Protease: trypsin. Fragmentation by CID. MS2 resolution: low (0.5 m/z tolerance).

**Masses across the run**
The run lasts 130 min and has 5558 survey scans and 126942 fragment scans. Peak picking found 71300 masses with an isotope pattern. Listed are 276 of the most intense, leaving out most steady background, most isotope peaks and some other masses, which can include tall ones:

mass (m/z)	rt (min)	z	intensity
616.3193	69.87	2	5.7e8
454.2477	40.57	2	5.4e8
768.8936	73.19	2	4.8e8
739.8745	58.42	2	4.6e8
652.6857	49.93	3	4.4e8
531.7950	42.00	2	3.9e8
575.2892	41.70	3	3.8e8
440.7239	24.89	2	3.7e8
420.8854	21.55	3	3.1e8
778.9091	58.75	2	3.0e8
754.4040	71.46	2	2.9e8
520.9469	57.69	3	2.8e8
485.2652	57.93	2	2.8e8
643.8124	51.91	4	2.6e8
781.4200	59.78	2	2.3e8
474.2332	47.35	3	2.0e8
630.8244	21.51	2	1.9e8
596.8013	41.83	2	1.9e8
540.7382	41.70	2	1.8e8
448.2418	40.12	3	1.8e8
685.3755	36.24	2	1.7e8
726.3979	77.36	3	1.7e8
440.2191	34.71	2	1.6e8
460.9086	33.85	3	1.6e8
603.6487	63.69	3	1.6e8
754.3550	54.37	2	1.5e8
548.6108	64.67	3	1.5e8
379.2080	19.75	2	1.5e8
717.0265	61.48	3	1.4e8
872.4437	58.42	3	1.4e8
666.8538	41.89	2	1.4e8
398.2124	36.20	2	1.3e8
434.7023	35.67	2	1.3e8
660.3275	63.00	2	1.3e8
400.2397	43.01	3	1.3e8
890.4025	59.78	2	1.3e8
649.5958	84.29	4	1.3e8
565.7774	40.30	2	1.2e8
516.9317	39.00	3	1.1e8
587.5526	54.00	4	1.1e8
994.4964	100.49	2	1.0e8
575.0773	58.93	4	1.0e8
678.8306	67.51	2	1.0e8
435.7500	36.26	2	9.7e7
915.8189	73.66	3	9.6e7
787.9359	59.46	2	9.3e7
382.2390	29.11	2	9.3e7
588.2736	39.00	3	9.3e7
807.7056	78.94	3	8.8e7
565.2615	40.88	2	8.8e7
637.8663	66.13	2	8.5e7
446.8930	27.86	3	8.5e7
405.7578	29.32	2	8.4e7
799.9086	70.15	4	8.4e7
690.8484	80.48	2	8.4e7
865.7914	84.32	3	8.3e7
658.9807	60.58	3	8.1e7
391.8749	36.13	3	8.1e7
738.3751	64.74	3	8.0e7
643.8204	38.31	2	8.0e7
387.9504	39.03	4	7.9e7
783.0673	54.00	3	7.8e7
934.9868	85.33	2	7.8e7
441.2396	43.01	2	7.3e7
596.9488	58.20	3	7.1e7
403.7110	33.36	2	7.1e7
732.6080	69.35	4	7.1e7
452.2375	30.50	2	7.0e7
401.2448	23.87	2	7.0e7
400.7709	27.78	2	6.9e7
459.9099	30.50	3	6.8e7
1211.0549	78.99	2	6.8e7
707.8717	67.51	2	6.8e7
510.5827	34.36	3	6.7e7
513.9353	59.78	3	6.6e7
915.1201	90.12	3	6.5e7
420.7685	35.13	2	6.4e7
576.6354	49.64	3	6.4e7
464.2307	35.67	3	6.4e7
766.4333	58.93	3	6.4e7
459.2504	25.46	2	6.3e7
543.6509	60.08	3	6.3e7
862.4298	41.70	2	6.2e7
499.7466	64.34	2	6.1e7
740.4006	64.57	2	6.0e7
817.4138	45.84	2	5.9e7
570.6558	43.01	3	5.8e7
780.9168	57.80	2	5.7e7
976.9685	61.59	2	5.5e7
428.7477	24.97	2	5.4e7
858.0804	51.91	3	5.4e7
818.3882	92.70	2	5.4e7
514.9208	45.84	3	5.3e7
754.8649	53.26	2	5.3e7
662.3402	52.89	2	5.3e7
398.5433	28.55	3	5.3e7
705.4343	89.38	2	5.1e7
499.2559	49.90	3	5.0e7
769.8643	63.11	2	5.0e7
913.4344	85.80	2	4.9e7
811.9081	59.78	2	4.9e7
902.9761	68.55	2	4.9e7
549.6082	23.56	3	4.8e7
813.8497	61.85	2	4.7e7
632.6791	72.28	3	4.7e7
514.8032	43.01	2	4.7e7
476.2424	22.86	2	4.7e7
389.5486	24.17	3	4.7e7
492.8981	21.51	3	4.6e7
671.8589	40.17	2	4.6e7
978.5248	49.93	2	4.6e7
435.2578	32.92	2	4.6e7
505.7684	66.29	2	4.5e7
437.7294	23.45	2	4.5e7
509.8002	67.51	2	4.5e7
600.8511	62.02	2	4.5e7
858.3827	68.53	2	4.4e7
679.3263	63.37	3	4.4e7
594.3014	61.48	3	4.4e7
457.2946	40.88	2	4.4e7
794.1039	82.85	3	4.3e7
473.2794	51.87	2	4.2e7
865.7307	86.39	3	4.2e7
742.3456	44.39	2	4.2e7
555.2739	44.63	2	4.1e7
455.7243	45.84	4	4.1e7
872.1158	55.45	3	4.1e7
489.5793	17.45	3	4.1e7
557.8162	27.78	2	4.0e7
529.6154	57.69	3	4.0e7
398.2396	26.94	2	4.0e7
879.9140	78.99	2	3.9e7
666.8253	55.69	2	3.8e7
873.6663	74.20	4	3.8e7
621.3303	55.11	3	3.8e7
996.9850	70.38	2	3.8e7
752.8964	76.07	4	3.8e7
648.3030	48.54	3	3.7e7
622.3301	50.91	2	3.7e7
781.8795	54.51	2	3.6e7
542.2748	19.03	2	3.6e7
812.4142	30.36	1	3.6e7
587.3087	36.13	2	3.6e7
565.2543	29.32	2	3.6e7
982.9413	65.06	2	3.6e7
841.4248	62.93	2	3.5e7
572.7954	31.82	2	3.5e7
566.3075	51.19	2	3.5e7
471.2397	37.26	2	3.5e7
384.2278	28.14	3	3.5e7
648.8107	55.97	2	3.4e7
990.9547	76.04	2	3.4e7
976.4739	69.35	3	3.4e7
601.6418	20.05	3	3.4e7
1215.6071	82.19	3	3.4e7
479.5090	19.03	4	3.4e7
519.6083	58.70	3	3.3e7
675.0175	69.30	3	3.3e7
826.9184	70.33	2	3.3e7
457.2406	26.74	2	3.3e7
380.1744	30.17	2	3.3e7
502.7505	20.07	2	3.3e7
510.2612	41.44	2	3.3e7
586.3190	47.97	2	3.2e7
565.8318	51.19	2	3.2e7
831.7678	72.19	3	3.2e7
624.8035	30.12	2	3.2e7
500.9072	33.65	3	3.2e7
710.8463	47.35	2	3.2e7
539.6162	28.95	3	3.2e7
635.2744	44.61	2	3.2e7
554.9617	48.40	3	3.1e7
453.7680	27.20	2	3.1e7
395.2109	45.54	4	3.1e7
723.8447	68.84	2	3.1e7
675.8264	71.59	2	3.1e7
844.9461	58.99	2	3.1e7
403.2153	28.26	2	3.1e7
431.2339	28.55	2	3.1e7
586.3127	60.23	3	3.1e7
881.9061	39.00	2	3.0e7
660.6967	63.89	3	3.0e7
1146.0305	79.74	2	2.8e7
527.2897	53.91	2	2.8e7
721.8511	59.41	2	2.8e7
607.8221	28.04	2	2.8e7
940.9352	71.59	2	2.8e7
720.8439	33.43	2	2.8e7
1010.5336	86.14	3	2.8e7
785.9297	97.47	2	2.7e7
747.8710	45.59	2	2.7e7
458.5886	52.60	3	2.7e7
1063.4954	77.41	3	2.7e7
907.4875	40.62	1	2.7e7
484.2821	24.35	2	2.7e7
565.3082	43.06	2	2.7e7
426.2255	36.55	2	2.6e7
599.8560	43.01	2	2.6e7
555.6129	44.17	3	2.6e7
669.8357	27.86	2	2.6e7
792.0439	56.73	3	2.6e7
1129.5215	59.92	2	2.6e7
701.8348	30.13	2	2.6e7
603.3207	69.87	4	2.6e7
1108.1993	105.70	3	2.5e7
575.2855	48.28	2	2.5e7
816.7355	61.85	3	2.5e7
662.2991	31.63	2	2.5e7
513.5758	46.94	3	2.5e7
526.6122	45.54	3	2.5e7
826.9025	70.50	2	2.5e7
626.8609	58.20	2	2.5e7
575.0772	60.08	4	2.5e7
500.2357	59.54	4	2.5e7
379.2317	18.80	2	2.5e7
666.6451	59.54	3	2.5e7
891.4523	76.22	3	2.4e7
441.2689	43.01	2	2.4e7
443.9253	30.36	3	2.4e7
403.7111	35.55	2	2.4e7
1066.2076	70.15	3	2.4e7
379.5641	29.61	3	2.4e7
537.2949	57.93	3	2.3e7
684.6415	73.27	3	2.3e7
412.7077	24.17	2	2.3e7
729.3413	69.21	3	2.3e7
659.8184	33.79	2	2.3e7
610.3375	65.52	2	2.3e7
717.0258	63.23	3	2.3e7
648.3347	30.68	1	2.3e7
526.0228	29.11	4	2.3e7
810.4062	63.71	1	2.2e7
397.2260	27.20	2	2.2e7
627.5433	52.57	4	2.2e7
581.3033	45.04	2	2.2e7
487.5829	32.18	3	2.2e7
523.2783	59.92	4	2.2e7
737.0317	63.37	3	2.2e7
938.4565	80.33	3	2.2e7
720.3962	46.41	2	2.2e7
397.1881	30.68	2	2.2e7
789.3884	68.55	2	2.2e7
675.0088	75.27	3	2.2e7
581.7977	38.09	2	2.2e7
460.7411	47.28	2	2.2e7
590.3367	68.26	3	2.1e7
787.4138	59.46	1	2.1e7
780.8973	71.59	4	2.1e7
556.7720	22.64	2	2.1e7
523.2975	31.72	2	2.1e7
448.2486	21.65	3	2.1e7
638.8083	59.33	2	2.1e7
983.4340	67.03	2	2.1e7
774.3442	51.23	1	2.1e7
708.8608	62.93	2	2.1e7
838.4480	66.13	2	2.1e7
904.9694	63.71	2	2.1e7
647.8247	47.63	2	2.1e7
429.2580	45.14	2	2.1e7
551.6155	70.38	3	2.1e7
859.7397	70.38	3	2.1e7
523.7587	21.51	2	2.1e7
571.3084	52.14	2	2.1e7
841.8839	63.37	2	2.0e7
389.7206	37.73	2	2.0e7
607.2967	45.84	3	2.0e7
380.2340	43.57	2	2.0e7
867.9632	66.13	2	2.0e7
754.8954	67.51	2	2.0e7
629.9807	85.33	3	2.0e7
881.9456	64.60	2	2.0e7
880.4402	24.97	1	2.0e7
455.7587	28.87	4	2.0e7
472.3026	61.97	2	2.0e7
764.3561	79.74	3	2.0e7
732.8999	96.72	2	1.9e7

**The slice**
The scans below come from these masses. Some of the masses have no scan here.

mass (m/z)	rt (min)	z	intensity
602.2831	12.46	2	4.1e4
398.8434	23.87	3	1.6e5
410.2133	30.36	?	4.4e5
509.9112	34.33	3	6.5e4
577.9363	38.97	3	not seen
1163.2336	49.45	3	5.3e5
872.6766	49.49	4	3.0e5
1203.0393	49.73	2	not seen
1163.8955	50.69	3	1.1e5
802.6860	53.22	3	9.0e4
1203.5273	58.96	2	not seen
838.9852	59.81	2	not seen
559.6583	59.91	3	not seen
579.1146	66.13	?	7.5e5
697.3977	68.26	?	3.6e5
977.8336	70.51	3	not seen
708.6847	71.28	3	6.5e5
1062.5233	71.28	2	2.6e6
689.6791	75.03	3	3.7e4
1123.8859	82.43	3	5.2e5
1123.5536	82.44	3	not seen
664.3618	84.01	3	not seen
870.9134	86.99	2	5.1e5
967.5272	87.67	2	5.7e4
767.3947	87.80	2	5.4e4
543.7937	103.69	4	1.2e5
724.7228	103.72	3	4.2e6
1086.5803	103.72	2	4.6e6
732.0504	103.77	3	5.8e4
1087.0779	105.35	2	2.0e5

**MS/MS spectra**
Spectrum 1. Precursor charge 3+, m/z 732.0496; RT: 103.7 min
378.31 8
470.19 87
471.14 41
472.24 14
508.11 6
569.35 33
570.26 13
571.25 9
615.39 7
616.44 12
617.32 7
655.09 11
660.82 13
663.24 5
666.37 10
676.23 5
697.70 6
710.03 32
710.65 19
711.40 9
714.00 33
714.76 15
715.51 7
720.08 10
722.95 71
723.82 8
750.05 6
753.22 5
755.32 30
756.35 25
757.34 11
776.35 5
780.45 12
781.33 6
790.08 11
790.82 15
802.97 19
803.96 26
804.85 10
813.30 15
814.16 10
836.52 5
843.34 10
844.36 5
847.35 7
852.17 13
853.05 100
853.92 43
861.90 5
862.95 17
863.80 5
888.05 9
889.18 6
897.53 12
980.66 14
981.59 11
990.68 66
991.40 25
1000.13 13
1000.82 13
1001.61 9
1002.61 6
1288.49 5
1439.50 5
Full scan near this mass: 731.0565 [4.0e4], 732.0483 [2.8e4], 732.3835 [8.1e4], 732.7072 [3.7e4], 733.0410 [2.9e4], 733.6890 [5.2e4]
Candidate: TLWTILDVTDQMWVPVVR plus a sodium ion in place of a proton (+21.982 Da), site not determined - probable
Fragment annotation:
378.31: y6(2+)
470.19: y4
569.35: y5
570.26: y5 iso1
615.39: b5
655.09: b11(2+)
676.23: y11(2+)
720.08: b12(2+)
755.32: y6
790.82: y13(2+)
813.30: b13(2+)
843.34: b7
844.36: b7 iso1
847.35: y14(2+)
862.95: b14(2+)
897.53: y15(2+)
990.68: y16(2+)
1439.50: b12

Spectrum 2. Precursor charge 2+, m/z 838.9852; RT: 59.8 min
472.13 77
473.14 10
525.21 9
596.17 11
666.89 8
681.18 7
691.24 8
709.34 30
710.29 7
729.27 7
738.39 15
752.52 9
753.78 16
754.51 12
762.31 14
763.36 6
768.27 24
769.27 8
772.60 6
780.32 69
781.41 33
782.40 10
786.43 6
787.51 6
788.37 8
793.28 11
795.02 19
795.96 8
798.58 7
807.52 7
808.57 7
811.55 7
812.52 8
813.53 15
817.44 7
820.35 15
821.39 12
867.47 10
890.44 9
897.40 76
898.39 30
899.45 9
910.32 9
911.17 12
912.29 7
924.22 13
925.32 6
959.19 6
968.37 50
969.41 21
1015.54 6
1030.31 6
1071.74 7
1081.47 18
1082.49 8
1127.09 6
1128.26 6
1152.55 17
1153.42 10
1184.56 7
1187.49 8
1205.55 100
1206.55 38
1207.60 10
Candidate: GLPSAVALAPQTVPVEK - probable
Fragment annotation:
472.13: y4
473.14: y4 iso1
525.21: b6
596.17: b7
691.24: b8-H2O
709.34: b8
710.29: b8 iso1
753.78: y15(2+)
762.31: b9-H2O
763.36: b9-H2O iso1
780.32: b9
781.41: b9 iso1
897.40: y8
898.39: y8 iso1
968.37: y9
969.41: y9 iso1
1081.47: y10
1082.49: y10 iso1
1152.55: y11
1153.42: y11 iso1
1187.49: b13-H2O
1205.55: b13
1206.55: b13 iso1

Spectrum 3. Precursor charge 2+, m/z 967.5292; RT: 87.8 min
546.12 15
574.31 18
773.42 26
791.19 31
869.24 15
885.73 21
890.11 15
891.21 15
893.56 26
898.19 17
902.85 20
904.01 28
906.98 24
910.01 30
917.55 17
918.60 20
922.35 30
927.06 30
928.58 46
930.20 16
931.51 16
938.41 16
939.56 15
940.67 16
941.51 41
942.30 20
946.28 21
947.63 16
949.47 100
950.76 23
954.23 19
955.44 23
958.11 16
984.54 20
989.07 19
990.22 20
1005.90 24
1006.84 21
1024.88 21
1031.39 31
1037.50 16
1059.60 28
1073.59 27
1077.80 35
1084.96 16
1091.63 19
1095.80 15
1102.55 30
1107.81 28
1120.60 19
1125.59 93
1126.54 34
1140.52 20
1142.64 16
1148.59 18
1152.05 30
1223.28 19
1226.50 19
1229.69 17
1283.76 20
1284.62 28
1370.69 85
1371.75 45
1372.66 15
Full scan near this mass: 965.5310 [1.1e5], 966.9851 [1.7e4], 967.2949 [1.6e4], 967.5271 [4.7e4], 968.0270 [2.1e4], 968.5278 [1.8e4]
Candidate: FLCTVSGTPVIEIIWQK - possible
Fragment annotation:
546.12: b5-H2O
574.31: y4
1125.59: y9
1126.54: y9 iso1
1226.50: y10
1283.76: y11
1370.69: y12
1371.75: y12 iso1

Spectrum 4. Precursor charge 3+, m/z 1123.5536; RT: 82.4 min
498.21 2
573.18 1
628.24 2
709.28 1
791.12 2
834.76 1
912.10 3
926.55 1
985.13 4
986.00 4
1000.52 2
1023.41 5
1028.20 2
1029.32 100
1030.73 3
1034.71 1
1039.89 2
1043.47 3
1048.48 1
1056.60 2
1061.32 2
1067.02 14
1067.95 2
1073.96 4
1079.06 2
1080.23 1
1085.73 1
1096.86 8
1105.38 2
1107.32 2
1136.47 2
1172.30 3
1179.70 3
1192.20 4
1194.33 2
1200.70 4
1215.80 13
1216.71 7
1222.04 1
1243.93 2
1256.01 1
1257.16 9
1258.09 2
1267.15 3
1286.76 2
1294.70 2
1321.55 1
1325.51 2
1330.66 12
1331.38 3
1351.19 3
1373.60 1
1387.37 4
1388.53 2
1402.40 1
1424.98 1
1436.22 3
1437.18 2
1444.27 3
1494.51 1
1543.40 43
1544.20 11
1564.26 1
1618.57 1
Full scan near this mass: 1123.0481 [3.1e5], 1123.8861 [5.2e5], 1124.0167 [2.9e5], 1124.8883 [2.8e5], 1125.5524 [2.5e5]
Candidate: GIIPTNLFLQDEDEDEDELAGKSPEDLPLR - probable
Fragment annotation:
498.21: y4
1029.32: y27(3+)
1067.02: y28(3+)
1079.06: y19(2+)
1136.47: y20(2+)
1200.70: y21(2+)
1330.66: y23(2+)
1387.37: y24(2+)
1436.22: b26(2+)
1444.27: y25(2+)
1543.40: y27(2+)

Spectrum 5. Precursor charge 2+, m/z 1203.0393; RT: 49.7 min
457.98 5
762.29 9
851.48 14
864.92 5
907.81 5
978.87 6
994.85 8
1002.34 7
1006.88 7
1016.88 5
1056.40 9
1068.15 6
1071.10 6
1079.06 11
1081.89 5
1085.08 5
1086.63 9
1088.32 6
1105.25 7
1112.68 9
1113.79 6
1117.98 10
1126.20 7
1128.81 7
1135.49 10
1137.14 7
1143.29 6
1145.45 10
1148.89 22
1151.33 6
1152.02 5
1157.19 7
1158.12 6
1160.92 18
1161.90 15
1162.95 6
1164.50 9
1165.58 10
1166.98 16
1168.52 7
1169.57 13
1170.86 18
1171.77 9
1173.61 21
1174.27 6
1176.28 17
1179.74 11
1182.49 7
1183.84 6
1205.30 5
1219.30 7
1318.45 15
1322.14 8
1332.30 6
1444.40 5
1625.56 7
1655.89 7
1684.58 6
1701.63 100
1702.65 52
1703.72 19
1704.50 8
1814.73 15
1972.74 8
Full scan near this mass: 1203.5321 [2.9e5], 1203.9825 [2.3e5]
Candidate: SEEASSLPNGDVAGEAEGAAEGTEK - probable
Fragment annotation:
762.29: y8
851.48: y18(2+)
907.81: y19(2+)
994.85: y21(2+)
1168.52: b12-H2O
1318.45: y14
1625.56: b17-H2O
1684.58: y18-NH3
1701.63: y18
1702.65: y18 iso1
1814.73: y19

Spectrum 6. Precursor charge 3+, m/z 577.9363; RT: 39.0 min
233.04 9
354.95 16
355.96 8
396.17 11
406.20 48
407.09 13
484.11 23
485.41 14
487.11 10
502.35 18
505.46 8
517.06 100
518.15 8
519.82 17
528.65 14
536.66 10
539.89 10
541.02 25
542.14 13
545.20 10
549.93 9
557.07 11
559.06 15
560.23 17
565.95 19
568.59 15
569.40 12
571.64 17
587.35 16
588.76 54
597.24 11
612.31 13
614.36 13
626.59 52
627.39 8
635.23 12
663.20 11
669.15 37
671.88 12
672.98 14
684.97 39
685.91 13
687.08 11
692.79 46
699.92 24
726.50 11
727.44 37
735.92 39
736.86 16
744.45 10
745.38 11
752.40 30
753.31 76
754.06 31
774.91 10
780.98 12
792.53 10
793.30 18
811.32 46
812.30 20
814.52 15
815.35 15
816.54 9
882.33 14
Candidate: FLQ[Deamidated]DHGSDSFLAEHK - likely
Fragment annotation:
484.11: y4
517.06: y9(2+)
568.59: b10(2+)
597.24: y5
614.36: y11(2+) or a5
671.88: y12(2+)
744.45: y6
793.30: b14(2+) or y14(2+)

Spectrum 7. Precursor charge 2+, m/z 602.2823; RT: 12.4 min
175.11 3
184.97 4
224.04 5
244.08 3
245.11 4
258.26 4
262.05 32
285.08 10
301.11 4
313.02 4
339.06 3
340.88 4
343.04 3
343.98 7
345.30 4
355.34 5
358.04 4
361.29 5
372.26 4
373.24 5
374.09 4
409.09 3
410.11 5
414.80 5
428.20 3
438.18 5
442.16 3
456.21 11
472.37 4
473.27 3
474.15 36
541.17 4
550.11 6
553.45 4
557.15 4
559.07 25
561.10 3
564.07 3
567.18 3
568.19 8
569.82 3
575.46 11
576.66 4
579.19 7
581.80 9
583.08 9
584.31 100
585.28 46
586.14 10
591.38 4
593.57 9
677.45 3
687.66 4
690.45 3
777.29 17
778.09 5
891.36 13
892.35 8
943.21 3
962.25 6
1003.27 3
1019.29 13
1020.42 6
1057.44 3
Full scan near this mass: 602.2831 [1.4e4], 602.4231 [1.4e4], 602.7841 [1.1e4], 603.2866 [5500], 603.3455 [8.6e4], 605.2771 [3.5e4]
Candidate: SPGANSNSASSPK - confident
Fragment annotation:
184.97: b2
224.04: b3-H2O
244.08: y2
285.08: a4
409.09: b5-H2O
410.11: b5-NH3
559.07: y6-NH3 or y12(2+)
777.29: y8
891.36: y9
892.35: y9 iso1
943.21: b11-NH3
962.25: y10
1019.29: y11
1020.42: y11 iso1
1057.44: b12

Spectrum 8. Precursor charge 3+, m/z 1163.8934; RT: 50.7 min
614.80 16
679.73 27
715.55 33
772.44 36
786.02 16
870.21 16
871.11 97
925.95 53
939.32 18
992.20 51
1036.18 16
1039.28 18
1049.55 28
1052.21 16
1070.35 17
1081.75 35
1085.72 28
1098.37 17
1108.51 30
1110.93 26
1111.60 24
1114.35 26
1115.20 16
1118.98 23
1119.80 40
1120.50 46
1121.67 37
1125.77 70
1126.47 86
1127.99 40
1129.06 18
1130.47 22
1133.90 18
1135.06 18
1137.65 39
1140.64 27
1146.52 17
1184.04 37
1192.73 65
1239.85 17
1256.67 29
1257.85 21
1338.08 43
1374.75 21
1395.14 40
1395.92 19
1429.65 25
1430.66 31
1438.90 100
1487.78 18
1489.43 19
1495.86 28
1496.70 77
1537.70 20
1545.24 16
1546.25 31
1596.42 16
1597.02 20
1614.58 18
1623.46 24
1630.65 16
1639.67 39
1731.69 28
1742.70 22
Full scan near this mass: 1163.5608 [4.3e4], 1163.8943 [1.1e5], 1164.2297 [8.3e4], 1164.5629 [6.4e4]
Candidate: IPSTVDSNYQQSSVNQPVN[Deamidated]AMSSQAANARPTPK at M+1 - possible or IPSTVDSN[Deamidated]YQQSSVNQPVN[Deamidated]AMSSQAANARPTPK - unlikely or IPSTVDSNYQQSSVN[Deamidated]QPVN[Deamidated]AMSSQAANARPTPK - unlikely
Fragment annotation (top candidate):
715.55: y14(2+)
871.11: y17(2+)
992.20: y19(2+)
1140.64: y11
1192.73: y23(2+)
1256.67: y24(2+)
1338.08: y25(2+)
1395.14: y26(2+)
1429.65: y14
1438.90: y27(2+)
1596.42: y30(2+)
1623.46: b31(2+)
1639.67: y31(2+)

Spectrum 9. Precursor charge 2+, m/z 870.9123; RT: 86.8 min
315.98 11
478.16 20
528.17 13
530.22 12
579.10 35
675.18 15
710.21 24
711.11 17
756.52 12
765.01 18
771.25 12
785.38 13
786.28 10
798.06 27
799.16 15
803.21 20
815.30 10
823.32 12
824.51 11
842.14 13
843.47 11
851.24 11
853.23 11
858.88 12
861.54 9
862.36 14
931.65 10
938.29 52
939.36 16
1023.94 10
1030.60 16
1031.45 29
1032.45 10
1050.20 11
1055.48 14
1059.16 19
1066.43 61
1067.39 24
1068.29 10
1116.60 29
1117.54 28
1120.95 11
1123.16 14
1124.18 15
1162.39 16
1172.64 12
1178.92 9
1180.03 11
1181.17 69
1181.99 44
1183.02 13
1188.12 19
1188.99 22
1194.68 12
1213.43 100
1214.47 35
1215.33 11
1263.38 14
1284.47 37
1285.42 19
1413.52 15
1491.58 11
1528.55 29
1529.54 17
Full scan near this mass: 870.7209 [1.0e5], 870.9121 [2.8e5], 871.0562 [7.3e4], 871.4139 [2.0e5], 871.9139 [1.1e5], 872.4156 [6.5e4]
Candidate: LVDEAFQDLMTEVCK - confident
Fragment annotation:
478.16: y4
528.17: b5
579.10: y5
675.18: b6
710.21: y6
765.01: y13(2+)
803.21: b7
823.32: y7
938.29: y8
939.36: y8 iso1
1031.45: b9
1032.45: b9 iso1
1066.43: y9
1067.39: y9 iso1
1162.39: b10
1213.43: y10
1214.47: y10 iso1
1263.38: b11
1284.47: y11
1285.42: y11 iso1
1413.52: y12
1491.58: b13
1528.55: y13
1529.54: y13 iso1

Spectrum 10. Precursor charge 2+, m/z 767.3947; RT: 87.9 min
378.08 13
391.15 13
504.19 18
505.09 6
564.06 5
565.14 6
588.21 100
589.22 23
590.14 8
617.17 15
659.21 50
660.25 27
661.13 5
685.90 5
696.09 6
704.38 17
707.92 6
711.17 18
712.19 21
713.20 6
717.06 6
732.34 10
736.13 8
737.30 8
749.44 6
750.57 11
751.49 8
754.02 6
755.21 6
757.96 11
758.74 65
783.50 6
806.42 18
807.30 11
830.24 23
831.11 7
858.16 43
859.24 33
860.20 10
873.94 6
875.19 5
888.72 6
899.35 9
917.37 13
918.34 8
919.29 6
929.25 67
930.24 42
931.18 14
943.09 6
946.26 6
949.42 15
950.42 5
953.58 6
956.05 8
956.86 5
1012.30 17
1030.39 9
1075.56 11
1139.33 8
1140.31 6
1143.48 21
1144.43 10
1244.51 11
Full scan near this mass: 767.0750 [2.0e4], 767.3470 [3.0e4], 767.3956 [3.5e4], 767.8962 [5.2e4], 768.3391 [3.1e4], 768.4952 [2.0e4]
Candidate: DVMLEELSLLTN[Deamidated]R - confident
Fragment annotation:
391.15: y3
504.19: y4
505.09: y4 iso1
588.21: b5
589.22: b5 iso1
617.17: y5
704.38: y6
758.74: parent-H2O(2+)
830.24: b7
831.11: b7 iso1
899.35: b8-H2O
917.37: b8
918.34: b8 iso1
1030.39: b9
1075.56: y9
1143.48: b10
1144.43: b10 iso1
1244.51: b11

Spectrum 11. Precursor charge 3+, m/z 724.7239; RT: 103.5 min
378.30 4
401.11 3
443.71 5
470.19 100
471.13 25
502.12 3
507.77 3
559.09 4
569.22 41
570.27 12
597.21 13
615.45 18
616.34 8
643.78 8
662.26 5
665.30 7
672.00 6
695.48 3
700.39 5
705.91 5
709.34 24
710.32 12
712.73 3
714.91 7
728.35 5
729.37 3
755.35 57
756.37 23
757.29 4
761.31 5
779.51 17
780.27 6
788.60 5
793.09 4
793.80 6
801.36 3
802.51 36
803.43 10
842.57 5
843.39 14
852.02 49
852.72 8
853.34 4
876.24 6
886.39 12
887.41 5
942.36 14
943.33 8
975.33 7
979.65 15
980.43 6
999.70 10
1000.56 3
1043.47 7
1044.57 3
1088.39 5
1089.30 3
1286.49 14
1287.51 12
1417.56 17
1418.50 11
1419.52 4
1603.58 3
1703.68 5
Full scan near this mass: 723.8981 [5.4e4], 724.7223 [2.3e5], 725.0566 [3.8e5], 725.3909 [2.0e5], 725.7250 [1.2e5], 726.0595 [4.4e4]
Compared with scan 1, the neutral mass is about 21.98 Da lighter. Shared peaks include scan 1's b7, y4, y5, y6 and y6(2+). Moved by the same mass, divided by the ion's charge: that scan's b11(2+) to 643.78, b12 to 1417.56, b12(2+) to 709.34, b13(2+) to 802.51, b14(2+) to 852.02.
Candidate: TLWTILDVTDQMWVPVVR - confident
Fragment annotation:
378.30: y6(2+)
401.11: b3
443.71: y7(2+)
470.19: y4
471.13: y4 iso1
502.12: b4
507.77: y8(2+)
569.22: y5
570.27: y5 iso1
597.21: b5-H2O
643.78: b11(2+)
665.30: y11(2+)
709.34: b12(2+)
728.35: b6
755.35: y6
756.37: y6 iso1
779.51: y13(2+)
802.51: b13(2+)
843.39: b7
852.02: b14(2+)
886.39: y7
887.41: y7 iso1
942.36: b8
943.33: b8 iso1
979.65: y16(2+)
999.70: b17(2+)
1043.47: b9
1044.57: b9 iso1
1286.49: b11
1287.51: b11 iso1
1417.56: b12
1418.50: b12 iso1
1603.58: b13

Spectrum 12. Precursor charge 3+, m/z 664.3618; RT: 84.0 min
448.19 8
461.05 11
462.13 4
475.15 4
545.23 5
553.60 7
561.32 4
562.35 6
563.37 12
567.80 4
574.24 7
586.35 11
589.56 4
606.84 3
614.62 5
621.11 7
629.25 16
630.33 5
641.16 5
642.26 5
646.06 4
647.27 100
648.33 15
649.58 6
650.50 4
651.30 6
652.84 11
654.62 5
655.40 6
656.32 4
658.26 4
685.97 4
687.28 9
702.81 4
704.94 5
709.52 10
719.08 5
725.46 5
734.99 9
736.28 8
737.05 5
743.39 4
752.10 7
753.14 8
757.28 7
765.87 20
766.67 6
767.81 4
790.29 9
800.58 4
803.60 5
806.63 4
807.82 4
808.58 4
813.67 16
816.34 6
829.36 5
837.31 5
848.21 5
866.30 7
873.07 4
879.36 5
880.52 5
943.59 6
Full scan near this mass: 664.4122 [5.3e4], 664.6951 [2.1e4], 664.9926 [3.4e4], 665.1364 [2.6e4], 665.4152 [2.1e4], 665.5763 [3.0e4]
Candidate: FLC[Carbamidomethyl]TVSGTPVIEIIWQK - probable
Fragment annotation:
461.05: y3
462.13: y3 iso1
563.37: y9(2+)
574.24: y4
621.11: b5
652.84: b12(2+)
687.28: y5
709.52: b13(2+)
765.87: b14(2+)
816.34: y6
866.30: b8

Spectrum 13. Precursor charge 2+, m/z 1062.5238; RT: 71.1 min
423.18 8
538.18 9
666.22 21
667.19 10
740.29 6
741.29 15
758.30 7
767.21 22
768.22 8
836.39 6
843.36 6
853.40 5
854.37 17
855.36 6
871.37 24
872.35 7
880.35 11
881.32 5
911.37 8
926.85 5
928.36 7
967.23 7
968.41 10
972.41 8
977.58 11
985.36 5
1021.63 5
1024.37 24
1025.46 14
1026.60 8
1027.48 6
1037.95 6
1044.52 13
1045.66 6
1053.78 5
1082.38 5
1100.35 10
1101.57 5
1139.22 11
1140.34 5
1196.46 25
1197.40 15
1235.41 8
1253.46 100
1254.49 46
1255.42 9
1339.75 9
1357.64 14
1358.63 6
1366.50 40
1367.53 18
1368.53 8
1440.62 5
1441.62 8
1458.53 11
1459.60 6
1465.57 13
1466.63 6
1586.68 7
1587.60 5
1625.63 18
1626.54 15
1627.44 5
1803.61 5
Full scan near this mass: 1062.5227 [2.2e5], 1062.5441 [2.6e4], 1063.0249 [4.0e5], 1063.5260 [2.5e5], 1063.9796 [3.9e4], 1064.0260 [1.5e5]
Candidate: GITNLC[Carbamidomethyl]VIGGDGSLTGADTFR - confident
Fragment annotation:
423.18: y3
538.18: y4
666.22: y6
667.19: y6 iso1
740.29: b7-H2O
741.29: b7-NH3
758.30: b7
767.21: y7
768.22: y7 iso1
843.36: a8
853.40: b8-H2O
854.37: b8-NH3
855.36: b8-NH3 iso1
871.37: b8
872.35: b8 iso1
880.35: y8
881.32: y8 iso1
911.37: b9-NH3
926.85: y18(2+)
928.36: b9
967.23: y9
968.41: b10-NH3
977.58: y19(2+)
985.36: b10
1024.37: y10
1025.46: y10 iso1
1082.38: b11-H2O
1100.35: b11
1196.46: y12
1197.40: y12 iso1
1235.41: y13-H2O
1253.46: y13
1254.49: y13 iso1
1357.64: b14
1358.63: b14 iso1
1366.50: y14
1367.53: y14 iso1
1440.62: b15-H2O
1441.62: b15-NH3
1458.53: b15
1459.60: b15 iso1
1465.57: y15
1466.63: y15 iso1
1586.68: b17
1587.60: b17 iso1
1625.63: y16
1626.54: y16 iso1

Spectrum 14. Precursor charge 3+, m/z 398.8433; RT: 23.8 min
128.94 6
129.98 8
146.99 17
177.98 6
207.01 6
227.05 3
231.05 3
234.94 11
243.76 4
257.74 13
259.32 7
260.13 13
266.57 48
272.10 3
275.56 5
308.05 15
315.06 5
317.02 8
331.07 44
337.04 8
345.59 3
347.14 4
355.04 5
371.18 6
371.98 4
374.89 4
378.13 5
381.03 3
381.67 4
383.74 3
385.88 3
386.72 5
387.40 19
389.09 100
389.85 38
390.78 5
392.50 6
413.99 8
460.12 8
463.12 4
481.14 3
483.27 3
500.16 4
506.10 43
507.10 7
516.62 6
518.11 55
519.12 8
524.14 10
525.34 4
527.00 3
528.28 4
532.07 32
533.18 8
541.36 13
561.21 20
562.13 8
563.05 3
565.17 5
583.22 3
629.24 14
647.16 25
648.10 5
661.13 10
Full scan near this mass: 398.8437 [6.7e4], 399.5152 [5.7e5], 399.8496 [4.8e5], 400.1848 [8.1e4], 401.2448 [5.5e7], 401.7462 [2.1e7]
Candidate: EQMEC[Carbamidomethyl]QLEK - probable
Fragment annotation:
129.98: y1-NH3
146.99: y1
389.09: y3 or b3
518.11: b4
519.12: b4 iso1
661.13: b5-NH3

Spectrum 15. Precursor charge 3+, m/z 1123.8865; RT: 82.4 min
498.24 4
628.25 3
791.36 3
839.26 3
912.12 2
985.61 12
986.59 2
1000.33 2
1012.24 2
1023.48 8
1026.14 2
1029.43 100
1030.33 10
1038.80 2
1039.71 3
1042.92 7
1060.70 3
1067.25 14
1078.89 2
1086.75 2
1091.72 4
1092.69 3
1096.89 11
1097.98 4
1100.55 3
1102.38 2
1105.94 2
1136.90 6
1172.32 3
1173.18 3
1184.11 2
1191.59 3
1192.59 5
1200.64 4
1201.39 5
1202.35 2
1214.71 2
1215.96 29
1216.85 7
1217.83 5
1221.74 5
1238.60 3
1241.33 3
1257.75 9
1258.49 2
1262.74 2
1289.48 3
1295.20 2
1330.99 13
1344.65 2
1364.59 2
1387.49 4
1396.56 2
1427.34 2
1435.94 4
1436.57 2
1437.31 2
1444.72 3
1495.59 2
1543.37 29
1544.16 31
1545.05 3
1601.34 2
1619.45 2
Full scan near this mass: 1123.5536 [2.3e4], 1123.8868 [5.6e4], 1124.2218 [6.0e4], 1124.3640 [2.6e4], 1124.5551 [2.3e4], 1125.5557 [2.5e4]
Candidate: GIIPTNLFLQ[Deamidated]DEDEDEDELAGKSPEDLPLR - unlikely or GIIPTNLFLQDEDEDEDELAGKSPEDLPLR at M+1 - unlikely
Fragment annotation (top candidate):
498.24: y4
1029.43: b18-H2O(2+) or y27(3+)
1067.25: y28(3+)
1257.75: y22(2+)
1330.99: y23(2+)
1444.72: y25(2+)
1544.16: y27(2+)

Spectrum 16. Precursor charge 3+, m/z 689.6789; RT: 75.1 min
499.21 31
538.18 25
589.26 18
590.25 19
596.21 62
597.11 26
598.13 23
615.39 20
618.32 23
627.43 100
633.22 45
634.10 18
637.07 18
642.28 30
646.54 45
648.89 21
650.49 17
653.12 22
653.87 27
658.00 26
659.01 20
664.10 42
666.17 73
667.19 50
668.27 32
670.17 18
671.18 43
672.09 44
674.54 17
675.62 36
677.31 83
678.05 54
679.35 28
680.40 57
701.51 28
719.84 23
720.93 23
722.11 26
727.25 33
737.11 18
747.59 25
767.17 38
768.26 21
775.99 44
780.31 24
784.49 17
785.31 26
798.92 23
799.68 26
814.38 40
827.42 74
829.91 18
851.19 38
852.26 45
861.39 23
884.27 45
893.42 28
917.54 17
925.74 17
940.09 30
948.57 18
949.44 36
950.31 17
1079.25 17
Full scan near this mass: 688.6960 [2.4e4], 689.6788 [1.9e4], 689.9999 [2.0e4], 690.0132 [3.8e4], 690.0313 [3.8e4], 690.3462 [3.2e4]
Relative to scan 13, this peptide measures about 57.02 Da lighter. Shared peaks include that scan's y4, y6 and y7. Moved by the same mass: scan 13's b8 to 814.38.
Candidate: GITNLCVIGGDGSLTGADTFR - possible
Fragment annotation:
499.21: b5
538.18: y4
627.43: y13(2+)
666.17: y6
701.51: b15(2+) or b7
720.93: b16-H2O(2+)
767.17: y7
768.26: y7 iso1
814.38: b8

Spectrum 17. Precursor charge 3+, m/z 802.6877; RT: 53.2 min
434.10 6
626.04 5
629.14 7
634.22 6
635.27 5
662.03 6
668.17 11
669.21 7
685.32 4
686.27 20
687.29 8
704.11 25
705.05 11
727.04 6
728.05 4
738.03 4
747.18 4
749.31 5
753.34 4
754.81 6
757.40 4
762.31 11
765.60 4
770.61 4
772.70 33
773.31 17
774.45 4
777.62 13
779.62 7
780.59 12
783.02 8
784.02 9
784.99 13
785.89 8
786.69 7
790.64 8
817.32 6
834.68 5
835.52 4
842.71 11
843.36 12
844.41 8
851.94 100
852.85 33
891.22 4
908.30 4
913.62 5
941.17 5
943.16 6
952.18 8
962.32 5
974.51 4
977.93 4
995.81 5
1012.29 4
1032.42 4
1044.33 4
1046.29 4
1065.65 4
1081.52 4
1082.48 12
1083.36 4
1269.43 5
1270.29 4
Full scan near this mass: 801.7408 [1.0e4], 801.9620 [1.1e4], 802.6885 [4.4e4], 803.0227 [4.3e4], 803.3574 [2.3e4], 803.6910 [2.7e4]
Compared with scan 5, this peptide measures about 0.98 Da heavier. The peaks in common include scan 5's y8, y18(2+) and y19(2+).
Candidate: SEEASSLPN[Deamidated]GDVAGEAEGAAEGTEK - likely
Fragment annotation:
434.10: y4
634.22: y6
686.27: b7-H2O
687.29: b7-H2O iso1
704.11: b7
762.31: y8
773.31: a8
851.94: y18(2+)
891.22: y9
908.30: y19(2+)
962.32: y10

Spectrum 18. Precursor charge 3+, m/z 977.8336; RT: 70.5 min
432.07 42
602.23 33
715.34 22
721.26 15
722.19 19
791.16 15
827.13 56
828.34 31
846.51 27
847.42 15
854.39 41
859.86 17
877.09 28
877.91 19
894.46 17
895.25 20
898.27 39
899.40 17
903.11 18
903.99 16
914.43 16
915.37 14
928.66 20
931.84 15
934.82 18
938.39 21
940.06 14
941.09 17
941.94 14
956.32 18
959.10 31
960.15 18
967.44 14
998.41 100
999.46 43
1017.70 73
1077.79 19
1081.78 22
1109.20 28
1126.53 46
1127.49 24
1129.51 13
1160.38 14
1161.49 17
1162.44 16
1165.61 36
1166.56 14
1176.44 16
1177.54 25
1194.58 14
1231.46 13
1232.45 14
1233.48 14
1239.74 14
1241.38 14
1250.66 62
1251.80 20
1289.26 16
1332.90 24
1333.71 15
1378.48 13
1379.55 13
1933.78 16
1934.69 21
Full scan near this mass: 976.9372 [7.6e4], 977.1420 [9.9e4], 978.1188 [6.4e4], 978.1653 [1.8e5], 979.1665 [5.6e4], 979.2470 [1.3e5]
Candidate: GPSGEP[Oxidation]GTAGAP[Oxidation]GTAGPQGLLGAP[Oxidation]GILGLP[Oxidation]GSR - unlikely or GPSGEP[Oxidation]GTAGAPGTAGP[Oxidation]QGLLGAP[Oxidation]GILGLP[Oxidation]GSR - unlikely
The site of the modification is ambiguous.
Fragment annotation (top candidate):
432.07: y4
602.23: y6
715.34: y7
827.13: b10
828.34: y8
846.51: y18(2+)
894.46: b21-H2O(2+)
898.27: b11
899.40: b11 iso1
931.84: b22(2+)
967.44: b23(2+)
998.41: y10
999.46: y10 iso1
1017.70: y22(2+)
1081.78: y24(2+)
1109.20: b26(2+)
1126.53: y12
1127.49: y12 iso1
1165.61: b27(2+)
1250.66: b29(2+)
1379.55: b32(2+)
1933.78: b23
1934.69: b23 iso1

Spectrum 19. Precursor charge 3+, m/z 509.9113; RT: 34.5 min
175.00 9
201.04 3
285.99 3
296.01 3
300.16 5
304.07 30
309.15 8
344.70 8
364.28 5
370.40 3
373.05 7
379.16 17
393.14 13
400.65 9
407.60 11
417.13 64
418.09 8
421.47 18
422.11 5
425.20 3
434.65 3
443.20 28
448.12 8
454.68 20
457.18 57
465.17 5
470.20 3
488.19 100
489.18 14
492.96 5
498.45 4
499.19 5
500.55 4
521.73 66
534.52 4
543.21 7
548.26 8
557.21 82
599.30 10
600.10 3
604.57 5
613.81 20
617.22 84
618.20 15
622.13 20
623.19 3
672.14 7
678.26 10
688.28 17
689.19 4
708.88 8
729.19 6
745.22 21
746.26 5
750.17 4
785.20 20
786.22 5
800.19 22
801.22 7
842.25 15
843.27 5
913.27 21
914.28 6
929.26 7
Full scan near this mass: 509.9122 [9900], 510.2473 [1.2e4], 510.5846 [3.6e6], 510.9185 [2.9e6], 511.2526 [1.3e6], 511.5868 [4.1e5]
Candidate: QGQERPSGPENNSK - confident
Fragment annotation:
417.13: y8(2+)
425.20: b4-H2O
443.20: b4
465.17: y9(2+)
543.21: y10(2+)
599.30: b5
600.10: b5 iso1
678.26: b6-H2O
688.28: y6
689.19: y6 iso1
745.22: y7
746.26: y7 iso1

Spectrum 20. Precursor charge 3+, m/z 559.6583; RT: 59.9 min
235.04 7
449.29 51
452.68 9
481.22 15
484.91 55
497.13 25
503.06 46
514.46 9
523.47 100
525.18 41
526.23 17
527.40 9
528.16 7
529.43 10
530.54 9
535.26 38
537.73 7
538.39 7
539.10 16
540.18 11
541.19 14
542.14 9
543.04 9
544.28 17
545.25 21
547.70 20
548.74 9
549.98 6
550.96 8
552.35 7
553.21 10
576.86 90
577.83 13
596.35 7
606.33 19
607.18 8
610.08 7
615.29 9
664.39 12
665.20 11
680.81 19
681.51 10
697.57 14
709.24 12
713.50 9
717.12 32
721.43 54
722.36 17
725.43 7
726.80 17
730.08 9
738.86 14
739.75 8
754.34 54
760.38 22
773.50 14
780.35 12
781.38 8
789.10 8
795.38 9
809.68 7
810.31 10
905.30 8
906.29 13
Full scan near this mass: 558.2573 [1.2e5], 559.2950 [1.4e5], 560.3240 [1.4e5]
Same neutral mass as scan 2, in a different charge state and at about the same time. Recurring here: that scan's b6, b7, b8 and b9.
Candidate: GLPSAVALAPQTVPVEK - probable
Fragment annotation:
449.29: y8(2+)
484.91: y9(2+)
503.06: b11(2+)
525.18: b6
526.23: b6 iso1
541.19: y10(2+)
576.86: y11(2+)
596.35: b7
709.24: b8
754.34: y15(2+)
780.35: b9

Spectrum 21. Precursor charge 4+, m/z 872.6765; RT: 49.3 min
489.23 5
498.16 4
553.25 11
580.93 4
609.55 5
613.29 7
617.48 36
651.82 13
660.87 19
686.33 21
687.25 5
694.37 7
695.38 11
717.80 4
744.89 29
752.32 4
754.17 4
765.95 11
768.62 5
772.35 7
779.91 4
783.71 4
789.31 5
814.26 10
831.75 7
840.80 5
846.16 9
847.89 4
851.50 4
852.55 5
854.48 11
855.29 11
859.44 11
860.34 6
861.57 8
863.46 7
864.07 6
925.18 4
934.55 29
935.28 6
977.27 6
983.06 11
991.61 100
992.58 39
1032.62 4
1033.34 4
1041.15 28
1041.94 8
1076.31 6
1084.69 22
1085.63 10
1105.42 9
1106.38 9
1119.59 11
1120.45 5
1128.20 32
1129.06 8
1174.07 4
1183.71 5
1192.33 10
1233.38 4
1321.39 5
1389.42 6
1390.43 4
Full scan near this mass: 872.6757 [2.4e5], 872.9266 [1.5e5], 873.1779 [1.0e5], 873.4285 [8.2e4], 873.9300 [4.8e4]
Candidate: IPSTVDSNYQQSSVNQPVNAMSSQAANARPTPK - probable
Fragment annotation:
498.16: b5
553.25: b10(2+)
613.29: b6
617.48: b11(2+) or y18-H2O(3+)
660.87: b12(2+)
772.35: y15(2+)
814.26: b8
854.48: y8
934.55: y18(2+)
977.27: b9
991.61: y19(2+)
1041.15: y20(2+)
1084.69: y21(2+)
1105.42: b10
1128.20: y22(2+)
1192.33: y23(2+)
1233.38: b11

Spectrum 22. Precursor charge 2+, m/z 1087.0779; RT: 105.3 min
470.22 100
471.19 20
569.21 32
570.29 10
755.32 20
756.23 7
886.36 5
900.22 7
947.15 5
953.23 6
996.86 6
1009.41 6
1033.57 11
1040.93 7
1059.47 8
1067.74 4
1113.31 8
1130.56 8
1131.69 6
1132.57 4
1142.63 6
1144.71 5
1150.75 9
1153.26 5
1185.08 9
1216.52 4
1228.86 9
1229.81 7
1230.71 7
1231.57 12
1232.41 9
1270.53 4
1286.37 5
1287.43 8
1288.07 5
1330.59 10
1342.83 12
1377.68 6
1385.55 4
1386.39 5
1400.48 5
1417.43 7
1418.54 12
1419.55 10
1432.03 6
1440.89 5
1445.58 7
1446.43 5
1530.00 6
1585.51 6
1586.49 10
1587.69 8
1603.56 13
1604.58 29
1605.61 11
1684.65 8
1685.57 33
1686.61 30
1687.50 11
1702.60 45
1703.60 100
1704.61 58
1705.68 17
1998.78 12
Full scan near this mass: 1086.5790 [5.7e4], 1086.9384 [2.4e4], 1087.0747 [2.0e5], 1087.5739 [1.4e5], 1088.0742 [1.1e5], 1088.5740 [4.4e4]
Compared with scan 11, this peptide measures about 0.99 Da heavier. Recurring here: that scan's y4, y5, y6 and y7.
Candidate: TLWTILDVTDQ[Deamidated]MWVPVVR - probable
Fragment annotation:
470.22: y4
471.19: y4 iso1
569.21: y5
570.29: y5 iso1
755.32: y6
756.23: y6 iso1
886.36: y7
1113.31: y9-NH3
1231.57: y10
1232.41: y10 iso1
1270.53: b11-NH3
1287.43: b11
1330.59: y11
1400.48: b12-H2O
1418.54: b12
1419.55: b12 iso1
1445.58: y12
1446.43: y12 iso1
1586.49: b13-H2O
1604.58: b13
1605.61: b13 iso1
1703.60: b14
1704.61: b14 iso1
1998.78: b17

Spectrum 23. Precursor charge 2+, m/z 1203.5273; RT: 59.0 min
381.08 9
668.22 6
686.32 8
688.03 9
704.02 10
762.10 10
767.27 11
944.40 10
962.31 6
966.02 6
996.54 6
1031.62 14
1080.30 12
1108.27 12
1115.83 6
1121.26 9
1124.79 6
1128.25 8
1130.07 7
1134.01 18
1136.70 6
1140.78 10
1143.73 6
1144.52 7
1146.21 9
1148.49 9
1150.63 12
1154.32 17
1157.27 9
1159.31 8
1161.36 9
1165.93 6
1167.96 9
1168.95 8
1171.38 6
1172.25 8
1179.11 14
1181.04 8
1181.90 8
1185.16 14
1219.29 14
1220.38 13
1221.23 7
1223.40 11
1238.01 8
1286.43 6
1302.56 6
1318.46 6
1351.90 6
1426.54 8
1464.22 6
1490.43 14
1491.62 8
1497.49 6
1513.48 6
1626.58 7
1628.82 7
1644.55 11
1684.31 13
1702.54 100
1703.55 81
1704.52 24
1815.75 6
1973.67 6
Candidate: SEEASSLPN[Deamidated]GDVAGEAEGAAEGTEK - probable
Fragment annotation:
686.32: b7-H2O
688.03: y7-NH3
704.02: b7
762.10: y8
962.31: y10
1148.49: y12
1159.31: a12
1219.29: y13
1220.38: y13 iso1
1318.46: y14
1426.54: b15-H2O
1490.43: y16
1491.62: y16 iso1
1497.49: b16-H2O
1626.58: b17-H2O
1644.55: b17
1702.54: y18
1703.55: y18 iso1
1815.75: y19

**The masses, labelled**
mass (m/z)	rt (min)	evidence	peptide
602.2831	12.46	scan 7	SPGANSNSASSPK
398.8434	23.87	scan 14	EQMEC[Carbamidomethyl]QLEK
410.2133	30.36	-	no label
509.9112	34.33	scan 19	QGQERPSGPENNSK
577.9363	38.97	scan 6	FLQ[Deamidated]DHGSDSFLAEHK (uncertain)
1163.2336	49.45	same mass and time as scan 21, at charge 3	IPSTVDSNYQQSSVNQPVNAMSSQAANARPTPK
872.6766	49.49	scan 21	IPSTVDSNYQQSSVNQPVNAMSSQAANARPTPK
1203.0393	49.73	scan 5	SEEASSLPNGDVAGEAEGAAEGTEK
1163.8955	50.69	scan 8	IPSTVDSNYQQSSVNQPVN[Deamidated]AMSSQAANARPTPK at M+1 (only a guess)
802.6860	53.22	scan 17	SEEASSLPN[Deamidated]GDVAGEAEGAAEGTEK (uncertain)
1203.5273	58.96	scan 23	SEEASSLPN[Deamidated]GDVAGEAEGAAEGTEK
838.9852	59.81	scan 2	GLPSAVALAPQTVPVEK
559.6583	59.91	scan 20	GLPSAVALAPQTVPVEK
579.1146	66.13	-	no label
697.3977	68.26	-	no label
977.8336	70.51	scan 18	GPSGEP[Oxidation]GTAGAP[Oxidation]GTAGPQGLLGAP[Oxidation]GILGLP[Oxidation]GSR (only a guess)
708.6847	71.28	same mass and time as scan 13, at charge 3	GITNLC[Carbamidomethyl]VIGGDGSLTGADTFR
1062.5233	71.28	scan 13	GITNLC[Carbamidomethyl]VIGGDGSLTGADTFR
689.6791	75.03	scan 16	GITNLCVIGGDGSLTGADTFR (uncertain)
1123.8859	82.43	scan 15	GIIPTNLFLQ[Deamidated]DEDEDEDELAGKSPEDLPLR (only a guess)
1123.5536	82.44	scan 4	GIIPTNLFLQDEDEDEDELAGKSPEDLPLR
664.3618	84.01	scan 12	FLC[Carbamidomethyl]TVSGTPVIEIIWQK
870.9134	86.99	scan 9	LVDEAFQDLMTEVCK
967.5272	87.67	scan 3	FLCTVSGTPVIEIIWQK (uncertain)
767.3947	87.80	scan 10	DVMLEELSLLTN[Deamidated]R
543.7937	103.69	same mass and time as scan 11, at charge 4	TLWTILDVTDQMWVPVVR
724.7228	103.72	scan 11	TLWTILDVTDQMWVPVVR
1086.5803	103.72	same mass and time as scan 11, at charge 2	TLWTILDVTDQMWVPVVR
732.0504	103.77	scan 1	TLWTILDVTDQMWVPVVR with a sodium ion in place of a proton (+21.982 Da); the site is not settled
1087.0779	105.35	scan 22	TLWTILDVTDQ[Deamidated]MWVPVVR